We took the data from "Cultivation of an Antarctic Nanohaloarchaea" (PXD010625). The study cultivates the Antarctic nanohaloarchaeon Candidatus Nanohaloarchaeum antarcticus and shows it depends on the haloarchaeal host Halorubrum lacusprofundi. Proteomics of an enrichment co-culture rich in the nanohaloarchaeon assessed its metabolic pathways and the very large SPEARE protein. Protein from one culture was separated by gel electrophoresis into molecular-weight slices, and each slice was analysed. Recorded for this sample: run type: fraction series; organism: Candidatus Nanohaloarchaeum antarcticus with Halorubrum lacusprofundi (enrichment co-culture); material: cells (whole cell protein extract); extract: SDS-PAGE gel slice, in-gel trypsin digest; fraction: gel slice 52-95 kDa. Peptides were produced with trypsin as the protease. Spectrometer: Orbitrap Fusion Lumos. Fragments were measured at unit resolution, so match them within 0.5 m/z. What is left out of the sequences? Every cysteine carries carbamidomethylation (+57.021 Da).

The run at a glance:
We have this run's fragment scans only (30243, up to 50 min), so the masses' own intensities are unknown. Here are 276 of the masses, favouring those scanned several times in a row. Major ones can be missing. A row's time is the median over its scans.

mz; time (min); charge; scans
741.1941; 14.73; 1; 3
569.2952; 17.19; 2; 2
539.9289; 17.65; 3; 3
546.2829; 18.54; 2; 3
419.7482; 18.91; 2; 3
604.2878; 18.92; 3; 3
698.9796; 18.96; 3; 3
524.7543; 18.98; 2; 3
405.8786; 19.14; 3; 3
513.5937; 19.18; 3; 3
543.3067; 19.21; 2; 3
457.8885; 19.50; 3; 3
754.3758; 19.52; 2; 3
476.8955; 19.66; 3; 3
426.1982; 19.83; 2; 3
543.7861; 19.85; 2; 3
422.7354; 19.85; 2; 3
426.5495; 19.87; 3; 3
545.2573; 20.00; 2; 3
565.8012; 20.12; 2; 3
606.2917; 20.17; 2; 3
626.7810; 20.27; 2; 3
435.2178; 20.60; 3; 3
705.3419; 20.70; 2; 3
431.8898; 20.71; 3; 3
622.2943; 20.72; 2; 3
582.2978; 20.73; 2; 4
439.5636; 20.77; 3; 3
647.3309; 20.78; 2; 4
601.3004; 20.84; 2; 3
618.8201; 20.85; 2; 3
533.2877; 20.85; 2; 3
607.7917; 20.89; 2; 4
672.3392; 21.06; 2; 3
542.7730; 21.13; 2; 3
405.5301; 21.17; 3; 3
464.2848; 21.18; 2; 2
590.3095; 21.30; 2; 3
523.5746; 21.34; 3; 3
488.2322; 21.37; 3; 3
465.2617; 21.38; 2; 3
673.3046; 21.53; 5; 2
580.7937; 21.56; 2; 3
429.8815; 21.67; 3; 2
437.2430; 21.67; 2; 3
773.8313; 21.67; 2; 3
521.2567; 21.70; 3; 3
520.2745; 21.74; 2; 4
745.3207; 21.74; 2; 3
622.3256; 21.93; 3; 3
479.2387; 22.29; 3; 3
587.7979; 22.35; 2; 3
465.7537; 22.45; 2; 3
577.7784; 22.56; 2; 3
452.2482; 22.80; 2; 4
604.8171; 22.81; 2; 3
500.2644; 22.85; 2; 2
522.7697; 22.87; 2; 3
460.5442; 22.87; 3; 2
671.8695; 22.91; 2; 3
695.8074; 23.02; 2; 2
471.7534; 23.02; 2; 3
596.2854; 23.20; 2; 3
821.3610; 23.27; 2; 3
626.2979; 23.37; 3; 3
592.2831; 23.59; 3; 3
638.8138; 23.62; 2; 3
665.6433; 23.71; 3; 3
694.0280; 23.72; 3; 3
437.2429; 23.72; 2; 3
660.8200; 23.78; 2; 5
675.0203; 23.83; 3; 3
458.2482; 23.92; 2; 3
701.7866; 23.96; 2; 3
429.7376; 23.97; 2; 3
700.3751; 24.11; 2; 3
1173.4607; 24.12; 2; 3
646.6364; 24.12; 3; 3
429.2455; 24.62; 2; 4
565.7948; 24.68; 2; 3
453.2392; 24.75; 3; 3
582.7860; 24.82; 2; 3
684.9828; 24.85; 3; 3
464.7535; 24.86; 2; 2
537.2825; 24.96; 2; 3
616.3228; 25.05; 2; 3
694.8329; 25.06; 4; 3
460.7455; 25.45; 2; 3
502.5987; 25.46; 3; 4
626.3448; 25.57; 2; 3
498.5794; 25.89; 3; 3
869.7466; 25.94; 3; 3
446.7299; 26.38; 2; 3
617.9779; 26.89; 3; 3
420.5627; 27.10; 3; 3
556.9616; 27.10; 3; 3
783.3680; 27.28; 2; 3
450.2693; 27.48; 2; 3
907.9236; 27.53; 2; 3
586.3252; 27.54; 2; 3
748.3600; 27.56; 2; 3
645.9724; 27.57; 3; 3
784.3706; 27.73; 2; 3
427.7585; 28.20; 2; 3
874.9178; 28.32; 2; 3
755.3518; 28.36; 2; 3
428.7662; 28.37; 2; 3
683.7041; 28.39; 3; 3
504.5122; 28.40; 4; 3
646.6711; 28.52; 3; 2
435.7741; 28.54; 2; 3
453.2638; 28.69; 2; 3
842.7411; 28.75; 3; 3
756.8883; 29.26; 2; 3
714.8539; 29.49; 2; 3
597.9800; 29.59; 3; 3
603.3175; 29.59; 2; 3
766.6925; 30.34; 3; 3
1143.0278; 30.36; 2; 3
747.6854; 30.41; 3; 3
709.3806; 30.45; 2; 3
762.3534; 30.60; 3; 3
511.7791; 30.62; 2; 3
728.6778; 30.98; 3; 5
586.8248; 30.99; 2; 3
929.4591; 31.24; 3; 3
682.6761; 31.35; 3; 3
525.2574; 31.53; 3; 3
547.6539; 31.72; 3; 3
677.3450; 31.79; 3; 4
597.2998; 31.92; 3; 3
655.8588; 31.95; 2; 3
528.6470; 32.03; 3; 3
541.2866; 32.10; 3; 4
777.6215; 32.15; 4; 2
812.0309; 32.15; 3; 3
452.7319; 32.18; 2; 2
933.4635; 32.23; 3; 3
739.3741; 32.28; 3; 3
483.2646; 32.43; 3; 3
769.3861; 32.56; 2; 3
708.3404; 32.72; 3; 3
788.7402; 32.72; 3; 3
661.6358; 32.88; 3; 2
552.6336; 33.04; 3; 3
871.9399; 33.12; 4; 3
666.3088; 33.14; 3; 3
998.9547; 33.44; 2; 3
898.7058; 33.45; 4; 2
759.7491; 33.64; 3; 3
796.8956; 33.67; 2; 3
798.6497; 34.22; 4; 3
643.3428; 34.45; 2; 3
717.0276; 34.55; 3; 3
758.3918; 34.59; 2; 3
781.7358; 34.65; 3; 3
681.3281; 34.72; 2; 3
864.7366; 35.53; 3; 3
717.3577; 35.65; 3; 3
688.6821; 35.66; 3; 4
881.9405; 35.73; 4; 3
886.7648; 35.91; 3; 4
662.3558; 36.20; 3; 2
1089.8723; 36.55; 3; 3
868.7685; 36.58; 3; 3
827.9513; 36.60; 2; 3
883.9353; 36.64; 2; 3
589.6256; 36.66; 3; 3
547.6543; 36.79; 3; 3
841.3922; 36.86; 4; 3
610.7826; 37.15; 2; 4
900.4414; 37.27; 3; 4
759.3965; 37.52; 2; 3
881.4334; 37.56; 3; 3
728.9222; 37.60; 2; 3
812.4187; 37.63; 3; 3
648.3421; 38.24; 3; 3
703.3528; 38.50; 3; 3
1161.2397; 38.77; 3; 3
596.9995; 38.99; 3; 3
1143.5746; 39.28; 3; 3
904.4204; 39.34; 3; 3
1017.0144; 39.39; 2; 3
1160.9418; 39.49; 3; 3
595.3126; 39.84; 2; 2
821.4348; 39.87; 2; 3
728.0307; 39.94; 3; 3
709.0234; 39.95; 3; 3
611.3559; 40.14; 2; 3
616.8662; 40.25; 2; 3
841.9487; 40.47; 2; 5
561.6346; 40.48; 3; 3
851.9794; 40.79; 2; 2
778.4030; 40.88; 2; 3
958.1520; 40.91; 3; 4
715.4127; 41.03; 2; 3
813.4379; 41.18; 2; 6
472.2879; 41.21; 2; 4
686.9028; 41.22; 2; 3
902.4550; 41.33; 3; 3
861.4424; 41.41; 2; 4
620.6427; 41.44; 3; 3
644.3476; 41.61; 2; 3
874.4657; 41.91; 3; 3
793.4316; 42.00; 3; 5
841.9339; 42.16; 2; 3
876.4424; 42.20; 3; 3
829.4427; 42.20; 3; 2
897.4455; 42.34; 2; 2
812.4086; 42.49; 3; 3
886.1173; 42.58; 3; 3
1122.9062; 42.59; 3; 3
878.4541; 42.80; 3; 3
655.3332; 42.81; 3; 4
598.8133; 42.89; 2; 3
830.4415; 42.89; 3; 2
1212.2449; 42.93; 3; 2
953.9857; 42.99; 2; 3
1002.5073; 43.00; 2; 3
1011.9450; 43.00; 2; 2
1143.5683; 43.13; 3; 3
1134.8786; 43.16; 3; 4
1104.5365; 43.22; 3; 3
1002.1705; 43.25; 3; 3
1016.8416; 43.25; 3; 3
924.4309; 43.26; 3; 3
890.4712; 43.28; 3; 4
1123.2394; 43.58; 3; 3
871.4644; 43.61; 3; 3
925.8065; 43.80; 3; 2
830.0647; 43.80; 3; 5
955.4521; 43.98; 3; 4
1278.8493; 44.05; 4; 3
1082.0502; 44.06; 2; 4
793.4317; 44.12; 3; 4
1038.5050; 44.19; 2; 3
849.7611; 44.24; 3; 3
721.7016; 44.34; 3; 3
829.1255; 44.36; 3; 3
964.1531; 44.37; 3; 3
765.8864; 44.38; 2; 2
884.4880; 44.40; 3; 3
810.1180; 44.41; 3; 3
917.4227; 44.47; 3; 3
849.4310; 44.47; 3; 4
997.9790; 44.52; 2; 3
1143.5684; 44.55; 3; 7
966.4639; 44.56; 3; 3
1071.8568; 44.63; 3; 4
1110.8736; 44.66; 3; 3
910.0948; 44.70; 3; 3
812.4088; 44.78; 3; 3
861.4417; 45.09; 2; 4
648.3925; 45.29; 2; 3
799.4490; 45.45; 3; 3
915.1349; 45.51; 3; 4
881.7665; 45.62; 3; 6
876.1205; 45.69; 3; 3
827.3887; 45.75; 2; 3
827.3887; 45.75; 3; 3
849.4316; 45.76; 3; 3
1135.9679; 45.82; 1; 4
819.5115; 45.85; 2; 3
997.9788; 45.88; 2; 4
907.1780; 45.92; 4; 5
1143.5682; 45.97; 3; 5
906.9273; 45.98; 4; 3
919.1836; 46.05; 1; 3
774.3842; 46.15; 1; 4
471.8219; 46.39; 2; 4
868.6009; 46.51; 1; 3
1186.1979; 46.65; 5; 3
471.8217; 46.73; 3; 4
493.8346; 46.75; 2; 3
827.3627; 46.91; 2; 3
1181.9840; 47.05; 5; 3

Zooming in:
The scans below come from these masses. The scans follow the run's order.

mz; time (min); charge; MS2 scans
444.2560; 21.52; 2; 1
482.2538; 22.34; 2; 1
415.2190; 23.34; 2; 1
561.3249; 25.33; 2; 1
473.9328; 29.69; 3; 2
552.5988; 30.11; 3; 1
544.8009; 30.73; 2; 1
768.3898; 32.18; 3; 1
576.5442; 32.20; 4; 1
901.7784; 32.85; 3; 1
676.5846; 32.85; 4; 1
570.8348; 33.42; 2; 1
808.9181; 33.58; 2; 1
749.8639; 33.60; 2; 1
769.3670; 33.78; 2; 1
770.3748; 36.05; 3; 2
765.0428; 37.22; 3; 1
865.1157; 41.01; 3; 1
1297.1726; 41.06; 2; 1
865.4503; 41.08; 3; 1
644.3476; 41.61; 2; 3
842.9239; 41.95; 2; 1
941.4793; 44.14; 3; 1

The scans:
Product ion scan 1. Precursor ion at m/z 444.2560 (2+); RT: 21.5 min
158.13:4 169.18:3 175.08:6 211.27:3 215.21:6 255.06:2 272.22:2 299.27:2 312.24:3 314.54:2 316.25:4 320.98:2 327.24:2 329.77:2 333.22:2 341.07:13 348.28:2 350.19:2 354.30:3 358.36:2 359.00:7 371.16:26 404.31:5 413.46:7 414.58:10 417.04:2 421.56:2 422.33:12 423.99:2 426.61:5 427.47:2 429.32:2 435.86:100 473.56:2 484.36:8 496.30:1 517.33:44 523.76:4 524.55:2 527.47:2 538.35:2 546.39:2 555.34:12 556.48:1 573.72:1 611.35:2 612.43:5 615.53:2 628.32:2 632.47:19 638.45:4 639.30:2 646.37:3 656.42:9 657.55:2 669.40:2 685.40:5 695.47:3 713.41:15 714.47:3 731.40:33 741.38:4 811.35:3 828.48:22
Likeliest peptide: RVDIATGR
Reliability: 99%
Marked peaks:
y1-NH3: 158.13
y1: 175.08
y2-NH3: 215.21
y3-NH3: 316.25
y3: 333.22
b3-NH3: 354.30
b3: 371.16
y4: 404.31
b4: 484.36
y5: 517.33
b5: 555.34
b5 M+1: 556.48
y6: 632.47
b6-H2O: 638.45
b6: 656.42
b6 M+1: 657.55
a7: 685.40
b7-H2O: 695.47
b7: 713.41
y7: 731.40

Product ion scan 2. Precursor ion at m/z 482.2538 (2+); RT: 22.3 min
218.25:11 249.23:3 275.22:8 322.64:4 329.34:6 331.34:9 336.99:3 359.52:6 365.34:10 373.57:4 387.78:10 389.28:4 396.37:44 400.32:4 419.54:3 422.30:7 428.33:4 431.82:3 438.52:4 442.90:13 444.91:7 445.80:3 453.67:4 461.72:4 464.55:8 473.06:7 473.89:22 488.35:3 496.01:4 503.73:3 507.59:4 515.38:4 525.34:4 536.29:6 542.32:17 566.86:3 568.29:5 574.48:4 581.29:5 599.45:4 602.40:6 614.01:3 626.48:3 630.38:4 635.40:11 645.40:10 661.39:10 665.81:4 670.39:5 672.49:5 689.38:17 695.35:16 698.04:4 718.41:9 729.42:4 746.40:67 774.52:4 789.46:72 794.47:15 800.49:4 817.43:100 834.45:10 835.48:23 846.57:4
Likeliest peptide: GDRVNFGAK
Reliability: 99%
Marked peaks:
y2: 218.25
y3: 275.22
b3: 329.34
y7^2+: 396.37
y4: 422.30
b4: 428.33
b5-NH3: 525.34
y5: 536.29
b5: 542.32
y6: 635.40
a6: 661.39
b6: 689.38
a7: 718.41
b7-NH3: 729.42
b7: 746.40
y7-NH3: 774.52
a8: 789.46
b8-NH3: 800.49
b8: 817.43

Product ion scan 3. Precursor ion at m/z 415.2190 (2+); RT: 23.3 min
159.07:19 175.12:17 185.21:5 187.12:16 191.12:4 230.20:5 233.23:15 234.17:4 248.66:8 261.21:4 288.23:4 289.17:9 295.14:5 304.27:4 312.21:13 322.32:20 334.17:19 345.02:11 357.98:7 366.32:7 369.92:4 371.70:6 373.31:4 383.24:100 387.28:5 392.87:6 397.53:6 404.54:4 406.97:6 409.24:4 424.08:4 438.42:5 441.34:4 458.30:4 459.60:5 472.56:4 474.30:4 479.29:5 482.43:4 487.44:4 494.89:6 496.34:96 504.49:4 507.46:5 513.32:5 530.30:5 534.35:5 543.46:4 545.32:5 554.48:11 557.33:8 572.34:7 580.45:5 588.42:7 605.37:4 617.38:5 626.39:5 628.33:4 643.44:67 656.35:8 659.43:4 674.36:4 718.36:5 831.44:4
Likeliest peptide: DAFIAHR
Reliability: 99%
Marked peaks:
a2: 159.07
y1: 175.12
b2: 187.12
y2-NH3: 295.14
y2: 312.21
y5^2+: 322.32
b3: 334.17
y3: 383.24
y4-NH3: 479.29
y4: 496.34
y5-NH3: 626.39
y5: 643.44

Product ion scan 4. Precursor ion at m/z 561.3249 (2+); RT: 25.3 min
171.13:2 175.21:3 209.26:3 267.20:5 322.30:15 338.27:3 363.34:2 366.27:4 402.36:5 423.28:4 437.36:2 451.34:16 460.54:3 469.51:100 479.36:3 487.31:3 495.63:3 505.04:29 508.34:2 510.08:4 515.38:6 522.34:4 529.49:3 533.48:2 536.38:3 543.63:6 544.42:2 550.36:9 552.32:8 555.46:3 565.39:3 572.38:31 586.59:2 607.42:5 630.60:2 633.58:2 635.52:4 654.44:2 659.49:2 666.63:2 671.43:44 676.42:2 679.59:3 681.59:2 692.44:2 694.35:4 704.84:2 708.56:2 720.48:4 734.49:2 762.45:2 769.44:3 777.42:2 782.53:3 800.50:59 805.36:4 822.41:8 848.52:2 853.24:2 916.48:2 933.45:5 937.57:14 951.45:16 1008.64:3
Likeliest peptide: IAHEVGIGAVR
Reliability: 99%
Marked peaks:
y1: 175.21
b3: 322.30
y4: 402.36
a4: 423.28
b4: 451.34
y9^2+: 469.51
y10^2+: 505.04
y5: 515.38
a5: 522.34
b5: 550.36
parent-H2O^2+: 552.32
y6-NH3: 555.46
y6: 572.38
b6: 607.42
y7-NH3: 654.44
y7: 671.43
a7: 692.44
b7: 720.48
b8: 777.42
y8-H2O: 782.53
y8: 800.50
b9: 848.52
y9: 937.57
y10: 1008.64

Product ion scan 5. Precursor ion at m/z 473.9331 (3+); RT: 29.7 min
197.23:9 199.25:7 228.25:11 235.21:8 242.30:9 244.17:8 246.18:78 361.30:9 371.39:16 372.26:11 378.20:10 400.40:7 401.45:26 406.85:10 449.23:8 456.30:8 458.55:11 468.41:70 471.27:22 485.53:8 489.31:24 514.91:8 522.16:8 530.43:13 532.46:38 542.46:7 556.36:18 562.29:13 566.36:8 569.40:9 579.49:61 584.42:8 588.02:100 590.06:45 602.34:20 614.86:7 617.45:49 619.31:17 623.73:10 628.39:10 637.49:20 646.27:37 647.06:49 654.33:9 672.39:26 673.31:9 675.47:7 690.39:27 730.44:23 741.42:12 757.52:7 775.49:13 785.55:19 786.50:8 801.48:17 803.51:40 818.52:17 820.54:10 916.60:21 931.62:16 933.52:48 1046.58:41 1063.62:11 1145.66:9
Likeliest peptide: KLDFDALKQDVK
Reliability: 99%
Marked peaks:
y2-H2O: 228.25
b2: 242.30
y2: 246.18
y3: 361.30
y7^2+: 401.45
y4-H2O: 471.27
y4: 489.31
b9^2+: 530.43
y9^2+: 532.46
b10^2+: 588.02
y10^2+: 590.06
b5-NH3: 602.34
y5: 617.45
b5: 619.31
b11-H2O^2+: 628.39
b11^2+ or y11-H2O^2+: 637.49
y11^2+: 646.27
b6-H2O: 672.39
b6-H2O M+1: 673.31
b6: 690.39
y6: 730.44
y7: 801.48
b7: 803.51
y8: 916.60
b8: 931.62
y9: 1063.62

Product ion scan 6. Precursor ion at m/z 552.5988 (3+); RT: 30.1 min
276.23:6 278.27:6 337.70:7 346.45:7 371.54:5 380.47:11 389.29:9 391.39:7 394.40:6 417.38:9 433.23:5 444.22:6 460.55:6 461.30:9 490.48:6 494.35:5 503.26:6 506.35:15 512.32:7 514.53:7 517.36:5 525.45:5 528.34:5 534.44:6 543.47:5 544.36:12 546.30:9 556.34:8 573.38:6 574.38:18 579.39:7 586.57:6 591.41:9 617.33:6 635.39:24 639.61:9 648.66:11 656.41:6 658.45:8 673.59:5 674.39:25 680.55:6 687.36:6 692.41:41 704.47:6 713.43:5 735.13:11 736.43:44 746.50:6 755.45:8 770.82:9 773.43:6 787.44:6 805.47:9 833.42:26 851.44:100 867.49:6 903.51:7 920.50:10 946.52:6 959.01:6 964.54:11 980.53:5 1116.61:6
Likeliest peptide: FKEGETLDTEDLMK
Reliability: 99%
Marked peaks:
b2: 276.23
y2: 278.27
y3: 391.39
y7-H2O^2+: 417.38
y4: 506.35
b5-H2O: 573.38
b5-NH3: 574.38
b5: 591.41
y5: 635.39
b6-H2O: 674.39
b6: 692.41
y6: 736.43
b7-H2O: 787.44
b7: 805.47
y7-H2O: 833.42
y7: 851.44
b8-NH3: 903.51
b8: 920.50
y8-H2O: 946.52
y8: 964.54

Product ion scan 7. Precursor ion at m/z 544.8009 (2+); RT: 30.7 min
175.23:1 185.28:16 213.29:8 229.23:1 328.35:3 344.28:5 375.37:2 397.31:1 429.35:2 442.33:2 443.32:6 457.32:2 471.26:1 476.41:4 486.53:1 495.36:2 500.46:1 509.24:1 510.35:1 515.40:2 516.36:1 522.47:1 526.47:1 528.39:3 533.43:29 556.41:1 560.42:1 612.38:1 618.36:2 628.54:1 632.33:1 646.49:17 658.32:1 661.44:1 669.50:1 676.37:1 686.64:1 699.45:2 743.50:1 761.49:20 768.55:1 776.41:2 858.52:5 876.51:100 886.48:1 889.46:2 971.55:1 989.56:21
Likeliest peptide: VLDDLGTSLR
Reliability: 99%
Marked peaks:
a2: 185.28
b2: 213.29
b3: 328.35
y3: 375.37
b4: 443.32
y4: 476.41
a5: 528.39
y5: 533.43
y6: 646.49
y7: 761.49
y8-H2O: 858.52
y8: 876.51
y9: 989.56

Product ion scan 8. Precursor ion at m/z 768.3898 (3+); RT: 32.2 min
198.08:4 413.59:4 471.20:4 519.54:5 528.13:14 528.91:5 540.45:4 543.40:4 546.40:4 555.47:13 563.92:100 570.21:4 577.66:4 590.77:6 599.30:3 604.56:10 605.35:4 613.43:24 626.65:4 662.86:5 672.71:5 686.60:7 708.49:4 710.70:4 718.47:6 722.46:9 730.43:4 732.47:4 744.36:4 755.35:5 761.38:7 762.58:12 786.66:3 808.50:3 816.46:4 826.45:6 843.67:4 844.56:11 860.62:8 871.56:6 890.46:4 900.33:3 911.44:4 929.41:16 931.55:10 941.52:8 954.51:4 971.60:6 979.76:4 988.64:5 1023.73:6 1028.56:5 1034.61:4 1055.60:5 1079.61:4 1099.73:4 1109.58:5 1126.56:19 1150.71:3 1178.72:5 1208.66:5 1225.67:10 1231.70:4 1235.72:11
Likeliest peptide: TRYAILGCGSVGHAVAEDLTGR
Reliability: 99%
Marked peaks:
y5-H2O: 543.40
b6: 718.47
b14^2+: 722.46
y7-NH3: 744.36
y7: 761.38
parent-H2O^3+: 762.58
y8: 860.62
b18^2+: 929.41
y9: 931.55
y20^2+: 1023.73
b10: 1079.61
b11: 1178.72
b12: 1235.72

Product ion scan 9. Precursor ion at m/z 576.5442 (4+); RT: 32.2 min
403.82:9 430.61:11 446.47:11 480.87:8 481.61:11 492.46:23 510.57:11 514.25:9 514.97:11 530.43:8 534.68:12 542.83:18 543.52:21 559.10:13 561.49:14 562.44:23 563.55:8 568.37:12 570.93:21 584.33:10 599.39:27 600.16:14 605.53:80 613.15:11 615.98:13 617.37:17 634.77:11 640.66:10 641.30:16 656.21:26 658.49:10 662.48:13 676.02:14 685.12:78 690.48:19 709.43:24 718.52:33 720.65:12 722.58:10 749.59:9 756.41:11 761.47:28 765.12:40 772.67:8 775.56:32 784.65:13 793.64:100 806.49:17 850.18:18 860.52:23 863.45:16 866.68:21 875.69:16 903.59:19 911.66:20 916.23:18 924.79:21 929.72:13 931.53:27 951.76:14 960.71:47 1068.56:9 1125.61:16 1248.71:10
Same neutral mass as scan 8, in a different charge state and at about the same time. The peaks in common include that scan's b6, b14^2+, b18^2+, y7, y8 and y9.
Likeliest peptide: TRYAILGCGSVGHAVAEDLTGR
Reliability: 99%
Marked peaks:
y4: 446.47
b4: 492.46
y5: 561.49
b5: 605.53
y12^2+: 613.15
y14^2+: 685.12
y6: 690.48
b6: 718.52
b14^2+: 722.58
y7: 761.47
y15^2+: 765.12
b7: 775.56
y16^2+: 793.64
y17^2+: 850.18
y8: 860.52
b18^2+: 929.72
y9: 931.53
y10: 1068.56
y11: 1125.61

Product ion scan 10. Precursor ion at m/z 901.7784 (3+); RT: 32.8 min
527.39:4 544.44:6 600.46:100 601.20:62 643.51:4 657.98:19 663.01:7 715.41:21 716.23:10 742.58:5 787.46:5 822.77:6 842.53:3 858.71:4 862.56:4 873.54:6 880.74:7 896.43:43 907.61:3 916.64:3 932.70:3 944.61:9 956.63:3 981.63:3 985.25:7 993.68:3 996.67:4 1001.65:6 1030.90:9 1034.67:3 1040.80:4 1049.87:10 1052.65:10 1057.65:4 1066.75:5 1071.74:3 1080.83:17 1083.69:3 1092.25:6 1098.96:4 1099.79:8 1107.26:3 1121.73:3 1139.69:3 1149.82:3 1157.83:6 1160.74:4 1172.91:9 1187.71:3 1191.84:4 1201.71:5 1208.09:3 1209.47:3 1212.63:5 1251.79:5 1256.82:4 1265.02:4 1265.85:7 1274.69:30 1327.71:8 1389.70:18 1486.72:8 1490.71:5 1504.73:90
Likeliest peptide: EAAAFVEGREVDDDVRAMVVPGSQR
Reliability: 99%
Marked peaks:
y5: 544.44
y11^2+: 600.46
y6: 643.51
y12^2+: 657.98
y13^2+: 715.41
y7: 742.58
y8: 873.54
y9: 944.61
b18^2+: 981.63
y18^2+: 993.68
b19^2+: 1030.90
b20^2+: 1080.83
y10-NH3: 1083.69
b22^2+: 1157.83
b12: 1274.69
b13: 1389.70
b14-H2O: 1486.72
b14: 1504.73

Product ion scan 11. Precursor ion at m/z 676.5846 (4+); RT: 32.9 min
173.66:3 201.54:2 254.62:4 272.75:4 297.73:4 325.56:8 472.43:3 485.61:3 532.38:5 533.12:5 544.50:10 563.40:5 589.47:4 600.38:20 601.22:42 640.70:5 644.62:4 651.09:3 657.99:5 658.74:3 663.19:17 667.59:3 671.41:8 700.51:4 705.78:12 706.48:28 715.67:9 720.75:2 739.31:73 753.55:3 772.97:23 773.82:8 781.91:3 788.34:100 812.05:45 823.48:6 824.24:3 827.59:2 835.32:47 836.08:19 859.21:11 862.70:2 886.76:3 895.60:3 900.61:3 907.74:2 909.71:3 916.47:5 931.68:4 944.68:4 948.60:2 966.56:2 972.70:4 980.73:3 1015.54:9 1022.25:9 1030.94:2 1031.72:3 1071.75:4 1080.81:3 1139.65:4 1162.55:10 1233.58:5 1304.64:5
Same neutral mass as scan 10, at another charge and at about the same time. Shared peaks include scan 10's b19^2+, b20^2+, y5, y9, y11^2+, y12^2+ and y13^2+.
Likeliest peptide: EAAAFVEGREVDDDVRAMVVPGSQR
Reliability: 90%
Marked peaks:
y5^2+: 272.75
y5: 544.50
b6: 589.47
y11^2+: 600.38
y12^2+: 657.99
y19^3+: 705.78
y13-H2O^2+: 706.48
y13^2+: 715.67
y14^2+: 772.97
y23^3+: 835.32
y24^3+: 859.21
y9: 944.68
b19-H2O^2+: 1022.25
b19^2+: 1030.94
b20^2+: 1080.81

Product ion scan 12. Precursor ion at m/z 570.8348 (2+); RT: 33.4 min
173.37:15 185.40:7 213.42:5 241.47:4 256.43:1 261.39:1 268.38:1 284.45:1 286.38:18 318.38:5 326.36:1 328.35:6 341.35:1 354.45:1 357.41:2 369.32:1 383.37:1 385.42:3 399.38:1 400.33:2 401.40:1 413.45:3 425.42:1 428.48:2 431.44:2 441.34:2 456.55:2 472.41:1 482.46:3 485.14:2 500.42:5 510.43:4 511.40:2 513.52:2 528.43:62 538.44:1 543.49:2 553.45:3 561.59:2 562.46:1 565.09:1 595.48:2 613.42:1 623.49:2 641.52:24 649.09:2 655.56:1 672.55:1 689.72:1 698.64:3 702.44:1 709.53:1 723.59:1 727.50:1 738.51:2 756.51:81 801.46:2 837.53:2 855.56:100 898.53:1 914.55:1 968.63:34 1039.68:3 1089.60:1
Likeliest peptide: TAIVDIPLGGGK
Reliability: 99%
Marked peaks:
b2: 173.37
b3: 286.38
y4: 318.38
a4: 357.41
b4: 385.42
y5-H2O: 413.45
b5-H2O: 482.46
y10^2+: 485.14
b5: 500.42
y6-H2O: 510.43
y6: 528.43
y7: 641.52
y8: 756.51
y9: 855.56
y10: 968.63
y11: 1039.68

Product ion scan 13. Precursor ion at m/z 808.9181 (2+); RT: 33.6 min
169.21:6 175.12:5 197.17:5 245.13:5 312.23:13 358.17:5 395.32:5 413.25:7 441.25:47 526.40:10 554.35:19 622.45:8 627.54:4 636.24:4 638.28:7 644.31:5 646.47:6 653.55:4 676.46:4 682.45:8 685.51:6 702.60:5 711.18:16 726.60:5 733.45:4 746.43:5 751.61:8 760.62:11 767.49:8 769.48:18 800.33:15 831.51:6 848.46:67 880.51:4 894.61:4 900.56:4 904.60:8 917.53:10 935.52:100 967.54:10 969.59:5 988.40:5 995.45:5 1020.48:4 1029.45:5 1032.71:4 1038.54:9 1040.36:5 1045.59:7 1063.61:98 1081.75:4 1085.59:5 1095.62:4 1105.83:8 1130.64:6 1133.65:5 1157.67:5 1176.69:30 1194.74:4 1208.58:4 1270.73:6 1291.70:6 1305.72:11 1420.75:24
Likeliest peptide: PVDEIKSPESNFVR
Reliability: 99%
Marked peaks:
a2: 169.21
y1: 175.12
b2: 197.17
b3: 312.23
a4: 413.25
b4: 441.25
a5: 526.40
b5: 554.35
y5: 622.45
y11^2+: 653.55
b6: 682.45
y12^2+: 711.18
y6-H2O: 733.45
y13-H2O^2+ or y6: 751.61
y13^2+: 760.62
b7: 769.48
y7-NH3: 831.51
y7: 848.46
y8-H2O: 917.53
y8: 935.52
a9: 967.54
b9: 995.45
y9-H2O: 1045.59
y9: 1063.61
y10: 1176.69
y11: 1305.72
y12: 1420.75

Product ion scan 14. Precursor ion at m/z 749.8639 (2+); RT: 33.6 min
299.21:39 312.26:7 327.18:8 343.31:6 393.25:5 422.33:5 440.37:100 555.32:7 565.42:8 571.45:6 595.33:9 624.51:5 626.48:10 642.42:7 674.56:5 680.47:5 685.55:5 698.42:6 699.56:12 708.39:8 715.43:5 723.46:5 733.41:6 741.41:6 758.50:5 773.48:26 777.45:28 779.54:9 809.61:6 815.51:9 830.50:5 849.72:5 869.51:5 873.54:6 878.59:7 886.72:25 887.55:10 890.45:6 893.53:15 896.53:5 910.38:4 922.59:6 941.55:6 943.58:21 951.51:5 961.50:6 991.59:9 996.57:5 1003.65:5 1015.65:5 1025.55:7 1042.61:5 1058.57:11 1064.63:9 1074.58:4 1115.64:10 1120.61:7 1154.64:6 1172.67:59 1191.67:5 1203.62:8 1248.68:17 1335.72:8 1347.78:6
Likeliest peptide: YYGGDGLFADPPVK
Reliability: 99%
Marked peaks:
a2: 299.21
b2: 327.18
y3: 343.31
y4-H2O: 422.33
y4: 440.37
y5: 555.32
b6-H2O: 595.33
y6: 626.48
a7: 698.42
b7-H2O: 708.39
y7: 773.48
y8-NH3: 869.51
b8: 873.54
y8: 886.72
y8 M+1: 887.55
y9: 943.58
y10: 1058.57
y11: 1115.64
y12-H2O: 1154.64
y12: 1172.67
y13: 1335.72

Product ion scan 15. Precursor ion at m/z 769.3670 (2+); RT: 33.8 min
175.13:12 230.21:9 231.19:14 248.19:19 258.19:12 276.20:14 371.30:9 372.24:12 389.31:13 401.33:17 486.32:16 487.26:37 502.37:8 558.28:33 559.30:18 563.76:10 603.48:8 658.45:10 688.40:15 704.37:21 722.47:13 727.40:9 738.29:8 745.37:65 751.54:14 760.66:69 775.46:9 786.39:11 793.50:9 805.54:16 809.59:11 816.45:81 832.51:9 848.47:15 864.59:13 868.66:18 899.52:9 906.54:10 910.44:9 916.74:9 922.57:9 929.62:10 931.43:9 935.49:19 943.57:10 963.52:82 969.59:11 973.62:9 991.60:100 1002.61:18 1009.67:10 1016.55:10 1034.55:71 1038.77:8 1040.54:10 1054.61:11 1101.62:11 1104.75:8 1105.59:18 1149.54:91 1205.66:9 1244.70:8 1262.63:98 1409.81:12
Likeliest peptide: QFLDAFAGEGTPER
Reliability: 99%
Marked peaks:
y1: 175.13
a2: 248.19
b2-H2O: 258.19
b2: 276.20
b3-H2O: 371.30
b3-NH3: 372.24
b3: 389.31
y3: 401.33
b4-H2O: 486.32
b4-NH3: 487.26
y4: 502.37
b5-NH3: 558.28
y5: 559.30
y6: 688.40
b6-H2O: 704.37
b6: 722.47
y7-H2O: 727.40
y7: 745.37
parent-H2O^2+: 760.66
b7-H2O: 775.46
b7: 793.50
y8: 816.45
b8-H2O: 832.51
y9: 963.52
y10-H2O: 1016.55
y10: 1034.55
y11: 1149.54
y12: 1262.63
y13: 1409.81

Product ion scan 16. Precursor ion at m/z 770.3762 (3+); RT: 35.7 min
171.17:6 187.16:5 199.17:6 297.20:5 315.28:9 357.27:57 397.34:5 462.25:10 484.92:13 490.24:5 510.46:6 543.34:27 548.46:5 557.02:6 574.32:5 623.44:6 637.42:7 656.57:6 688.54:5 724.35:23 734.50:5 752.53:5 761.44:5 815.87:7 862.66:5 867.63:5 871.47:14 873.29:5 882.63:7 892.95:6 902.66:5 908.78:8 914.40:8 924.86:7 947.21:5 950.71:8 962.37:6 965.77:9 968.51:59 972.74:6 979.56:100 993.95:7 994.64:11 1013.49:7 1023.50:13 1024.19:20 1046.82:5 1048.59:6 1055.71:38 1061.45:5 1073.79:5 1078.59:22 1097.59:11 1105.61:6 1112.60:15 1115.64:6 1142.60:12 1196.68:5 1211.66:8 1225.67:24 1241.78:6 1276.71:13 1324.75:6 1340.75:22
Likeliest peptide: VVFNAM[+15.9949]RYDVEPFSSVEFR isolated at M+1
Reliability: 99%
Marked peaks:
a2: 171.17
b2: 199.17
y8^2+: 484.92
b9^2+: 557.02
y5: 637.42
y11^2+: 656.57
y6: 724.35
y13^2+: 815.87
y7: 871.47
y8: 968.51
b8-H2O: 979.56
b17^2+: 993.95
y17^2+: 1055.71
y9: 1097.59
b9: 1112.60
y10: 1196.68
b10: 1211.66
b11: 1340.75

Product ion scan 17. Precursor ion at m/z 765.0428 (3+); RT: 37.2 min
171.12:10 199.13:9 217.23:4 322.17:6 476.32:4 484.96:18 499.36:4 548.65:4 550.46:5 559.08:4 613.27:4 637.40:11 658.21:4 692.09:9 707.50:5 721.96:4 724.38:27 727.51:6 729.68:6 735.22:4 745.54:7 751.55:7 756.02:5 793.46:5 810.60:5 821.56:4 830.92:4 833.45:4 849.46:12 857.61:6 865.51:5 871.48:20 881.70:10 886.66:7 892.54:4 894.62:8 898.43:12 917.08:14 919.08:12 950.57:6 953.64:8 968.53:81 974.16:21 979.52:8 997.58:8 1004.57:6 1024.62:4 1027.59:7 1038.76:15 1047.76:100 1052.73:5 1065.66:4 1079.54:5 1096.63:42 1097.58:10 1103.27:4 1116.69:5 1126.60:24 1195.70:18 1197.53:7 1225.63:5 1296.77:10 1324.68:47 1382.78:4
Likeliest peptide: VVFNAMRYDVEPFSSVEFR isolated at M+1
Reliability: 99%
Marked peaks:
a2: 171.12
b2: 199.13
y2: 322.17
y8^2+: 484.96
y4: 550.46
y5: 637.40
y6: 724.38
y7: 871.48
y14^2+: 881.70
y15^2+: 917.08
y8-H2O: 950.57
y8: 968.53
y16^2+: 974.16
y17-H2O^2+: 1038.76
y17^2+: 1047.76
b9: 1096.63
b10: 1195.70
b11: 1324.68

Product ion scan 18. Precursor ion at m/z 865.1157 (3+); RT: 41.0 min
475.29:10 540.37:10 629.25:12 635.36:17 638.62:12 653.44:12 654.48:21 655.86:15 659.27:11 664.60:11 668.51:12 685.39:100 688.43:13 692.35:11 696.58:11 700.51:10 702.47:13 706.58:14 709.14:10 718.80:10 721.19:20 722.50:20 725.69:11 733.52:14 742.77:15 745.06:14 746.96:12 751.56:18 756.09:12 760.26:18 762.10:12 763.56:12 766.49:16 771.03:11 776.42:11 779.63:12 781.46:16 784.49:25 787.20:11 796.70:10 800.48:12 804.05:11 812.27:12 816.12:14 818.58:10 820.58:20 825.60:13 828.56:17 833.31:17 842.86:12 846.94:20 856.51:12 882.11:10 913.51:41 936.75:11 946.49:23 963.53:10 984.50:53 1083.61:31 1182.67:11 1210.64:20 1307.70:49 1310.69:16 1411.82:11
Likeliest peptide: SLPELLAGTVGDEEVVAEVPLGGADR
Reliability: 99%
Marked peaks:
y5: 475.29
b5: 540.37
b6-H2O: 635.36
b6: 653.44
y7: 685.39
b14^2+: 706.58
y14^2+: 721.19
b15^2+: 756.09
y8-H2O: 766.49
b8: 781.46
y8: 784.49
y17^2+: 856.51
y9: 913.51
b10-H2O: 963.53
y10: 984.50
y11: 1083.61
y12: 1182.67

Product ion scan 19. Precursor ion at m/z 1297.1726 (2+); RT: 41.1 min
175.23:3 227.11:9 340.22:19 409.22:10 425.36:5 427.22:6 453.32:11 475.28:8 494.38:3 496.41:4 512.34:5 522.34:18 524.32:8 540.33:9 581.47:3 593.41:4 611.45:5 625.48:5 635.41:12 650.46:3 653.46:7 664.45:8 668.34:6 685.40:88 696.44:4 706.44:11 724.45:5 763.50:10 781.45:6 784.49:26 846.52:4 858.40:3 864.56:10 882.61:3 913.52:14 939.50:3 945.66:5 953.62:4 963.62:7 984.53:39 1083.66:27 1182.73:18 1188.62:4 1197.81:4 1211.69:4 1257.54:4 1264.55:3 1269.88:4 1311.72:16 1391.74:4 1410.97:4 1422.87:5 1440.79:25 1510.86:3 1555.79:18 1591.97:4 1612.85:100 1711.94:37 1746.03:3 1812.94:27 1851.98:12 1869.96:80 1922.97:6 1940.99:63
The same neutral mass as scan 18, in a different charge state and at about the same time. Recurring here: scan 18's b8, y5, y7, y8, y9, y10, y11 and y12.
Likeliest peptide: SLPELLAGTVGDEEVVAEVPLGGADR
Reliability: 99%
Marked peaks:
y1: 175.23
b4-H2O: 409.22
b4: 427.22
y5: 475.28
a5: 512.34
b5-H2O: 522.34
b5: 540.33
a6: 625.48
b6-H2O: 635.41
b6: 653.46
y7-NH3: 668.34
y7: 685.40
a7: 696.44
b7-H2O: 706.44
b7: 724.45
b8-H2O: 763.50
b8: 781.45
y8: 784.49
b9-H2O: 864.56
b9: 882.61
y9: 913.52
a10: 953.62
b10-H2O: 963.62
y10: 984.53
y11: 1083.66
y12: 1182.73
b13-H2O: 1264.55
y13: 1311.72
y14-H2O: 1422.87
y14: 1440.79
b15: 1510.86
y15: 1555.79
b16-H2O: 1591.97
y16: 1612.85
y17: 1711.94
y18: 1812.94
y19-H2O: 1851.98
y19: 1869.96
y20-H2O: 1922.97
y20: 1940.99

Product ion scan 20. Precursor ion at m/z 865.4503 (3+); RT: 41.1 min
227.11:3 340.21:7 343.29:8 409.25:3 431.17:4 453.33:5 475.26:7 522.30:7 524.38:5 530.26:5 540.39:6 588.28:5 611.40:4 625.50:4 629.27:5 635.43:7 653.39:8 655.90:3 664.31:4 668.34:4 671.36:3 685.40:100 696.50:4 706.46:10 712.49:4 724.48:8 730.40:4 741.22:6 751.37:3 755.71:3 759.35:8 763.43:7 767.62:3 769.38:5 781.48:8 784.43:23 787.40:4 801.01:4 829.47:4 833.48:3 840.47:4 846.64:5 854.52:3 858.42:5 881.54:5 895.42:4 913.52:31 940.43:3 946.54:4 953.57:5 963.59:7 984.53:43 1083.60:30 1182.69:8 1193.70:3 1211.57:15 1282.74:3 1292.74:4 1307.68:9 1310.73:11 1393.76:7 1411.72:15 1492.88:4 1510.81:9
Likeliest peptide: SLPELLAGTVGDEEVVAEVPLGGADR isolated at M+1
Reliability: 99%
Marked peaks:
b4-H2O: 409.25
y5: 475.26
b5-H2O: 522.30
b5: 540.39
y6: 588.28
b6-H2O: 635.43
b6: 653.39
y7-NH3: 668.34
y7: 685.40
a7: 696.50
b7-H2O or b14^2+: 706.46
b7: 724.48
b8-H2O: 763.43
b8: 781.48
y8: 784.43
a9: 854.52
y9-H2O: 895.42
y9: 913.52
a10: 953.57
b10-H2O: 963.59
y10: 984.53
y11: 1083.60
y12: 1182.69
b13: 1282.74
b14-H2O: 1393.76
b14: 1411.72
b15-H2O: 1492.88
b15: 1510.81

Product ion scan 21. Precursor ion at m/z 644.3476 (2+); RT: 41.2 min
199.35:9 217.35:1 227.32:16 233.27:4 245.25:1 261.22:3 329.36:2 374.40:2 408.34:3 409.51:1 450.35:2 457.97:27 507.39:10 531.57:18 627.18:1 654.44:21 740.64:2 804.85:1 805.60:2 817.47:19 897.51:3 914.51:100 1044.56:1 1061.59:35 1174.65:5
Likeliest peptide: ILFPYFGGFAR
Reliability: 99%
Marked peaks:
a2: 199.35
b2: 227.32
b3: 374.40
y4: 450.35
y8^2+: 457.97
y5: 507.39
y9^2+: 531.57
y6: 654.44
y7: 817.47
y8-NH3: 897.51
y8: 914.51
y9-NH3: 1044.56
y9: 1061.59
y10: 1174.65

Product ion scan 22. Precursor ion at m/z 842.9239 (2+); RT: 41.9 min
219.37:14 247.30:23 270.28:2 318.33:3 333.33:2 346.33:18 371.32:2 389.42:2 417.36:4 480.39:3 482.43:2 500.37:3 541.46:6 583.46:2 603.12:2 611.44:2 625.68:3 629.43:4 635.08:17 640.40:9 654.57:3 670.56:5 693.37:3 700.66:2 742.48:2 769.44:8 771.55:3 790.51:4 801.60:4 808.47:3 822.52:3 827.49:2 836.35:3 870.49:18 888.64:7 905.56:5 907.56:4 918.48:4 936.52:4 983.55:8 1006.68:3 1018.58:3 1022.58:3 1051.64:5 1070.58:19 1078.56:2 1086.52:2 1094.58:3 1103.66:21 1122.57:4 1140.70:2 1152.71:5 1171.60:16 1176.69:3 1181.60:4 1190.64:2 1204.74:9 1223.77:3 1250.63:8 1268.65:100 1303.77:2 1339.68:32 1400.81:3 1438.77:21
Likeliest peptide: FVVAPTSITECFWK
Reliability: 99%
Marked peaks:
a2: 219.37
b2: 247.30
a3: 318.33
y2: 333.33
b3: 346.33
a4: 389.42
b4: 417.36
y3: 480.39
y10^2+: 635.08
y4: 640.40
y11^2+: 670.56
y5: 769.44
y6: 870.49
a9: 888.64
y7: 983.55
y8: 1070.58
y9: 1171.60
y10-H2O: 1250.63
y10: 1268.65
y11: 1339.68
y12: 1438.77

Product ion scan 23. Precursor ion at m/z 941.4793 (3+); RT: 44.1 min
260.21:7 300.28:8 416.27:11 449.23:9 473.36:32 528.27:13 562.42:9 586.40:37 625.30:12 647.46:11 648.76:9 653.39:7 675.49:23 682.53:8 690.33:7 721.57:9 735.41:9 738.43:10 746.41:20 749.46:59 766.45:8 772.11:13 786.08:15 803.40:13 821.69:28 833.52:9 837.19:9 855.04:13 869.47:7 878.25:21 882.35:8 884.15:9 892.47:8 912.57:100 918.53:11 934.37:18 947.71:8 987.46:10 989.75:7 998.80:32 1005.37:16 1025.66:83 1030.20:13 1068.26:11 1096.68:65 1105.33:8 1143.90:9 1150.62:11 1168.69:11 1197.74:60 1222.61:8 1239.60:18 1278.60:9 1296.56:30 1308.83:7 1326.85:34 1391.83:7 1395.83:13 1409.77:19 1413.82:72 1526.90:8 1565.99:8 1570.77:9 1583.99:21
Likeliest peptide: DGKNLFAGDSYAGLSETALYYIGGVIK
Reliability: 99%
Marked peaks:
y2: 260.21
y4: 416.27
y5: 473.36
b5: 528.27
y6: 586.40
b13^2+: 648.76
b6: 675.49
b7: 746.41
y7: 749.46
b8: 803.40
b17-H2O^2+: 855.04
y25^3+: 884.15
y8: 912.57
b9: 918.53
b10-H2O: 987.46
b10: 1005.37
y9: 1025.66
y20-H2O^2+: 1030.20
y10: 1096.68
b11-H2O: 1150.62
b11: 1168.69
y11: 1197.74
b12-NH3: 1222.61
b12: 1239.60
b13-H2O: 1278.60
b13: 1296.56
y12-H2O: 1308.83
y12: 1326.85
b14-H2O: 1391.83
y13-H2O: 1395.83
b14: 1409.77
y13: 1413.82
y14: 1526.90
y15-H2O: 1565.99
y15: 1583.99

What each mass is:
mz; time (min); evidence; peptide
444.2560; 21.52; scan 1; RVDIATGR
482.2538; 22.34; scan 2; GDRVNFGAK
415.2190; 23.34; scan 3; DAFIAHR
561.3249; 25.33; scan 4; IAHEVGIGAVR
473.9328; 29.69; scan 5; KLDFDALKQDVK
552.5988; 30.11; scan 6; FKEGETLDTEDLMK
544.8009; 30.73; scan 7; VLDDLGTSLR
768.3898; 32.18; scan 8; TRYAILGCGSVGHAVAEDLTGR
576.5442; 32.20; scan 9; TRYAILGCGSVGHAVAEDLTGR
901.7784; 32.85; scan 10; EAAAFVEGREVDDDVRAMVVPGSQR
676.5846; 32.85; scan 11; EAAAFVEGREVDDDVRAMVVPGSQR
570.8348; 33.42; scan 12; TAIVDIPLGGGK
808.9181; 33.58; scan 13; PVDEIKSPESNFVR
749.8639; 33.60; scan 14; YYGGDGLFADPPVK
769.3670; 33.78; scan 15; QFLDAFAGEGTPER
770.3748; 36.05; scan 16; VVFNAM[+15.9949]RYDVEPFSSVEFR isolated at M+1
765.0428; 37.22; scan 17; VVFNAMRYDVEPFSSVEFR isolated at M+1
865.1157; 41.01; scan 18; SLPELLAGTVGDEEVVAEVPLGGADR
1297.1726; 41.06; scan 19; SLPELLAGTVGDEEVVAEVPLGGADR
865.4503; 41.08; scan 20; SLPELLAGTVGDEEVVAEVPLGGADR isolated at M+1
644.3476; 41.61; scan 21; ILFPYFGGFAR
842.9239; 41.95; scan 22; FVVAPTSITECFWK
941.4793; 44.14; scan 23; DGKNLFAGDSYAGLSETALYYIGGVIK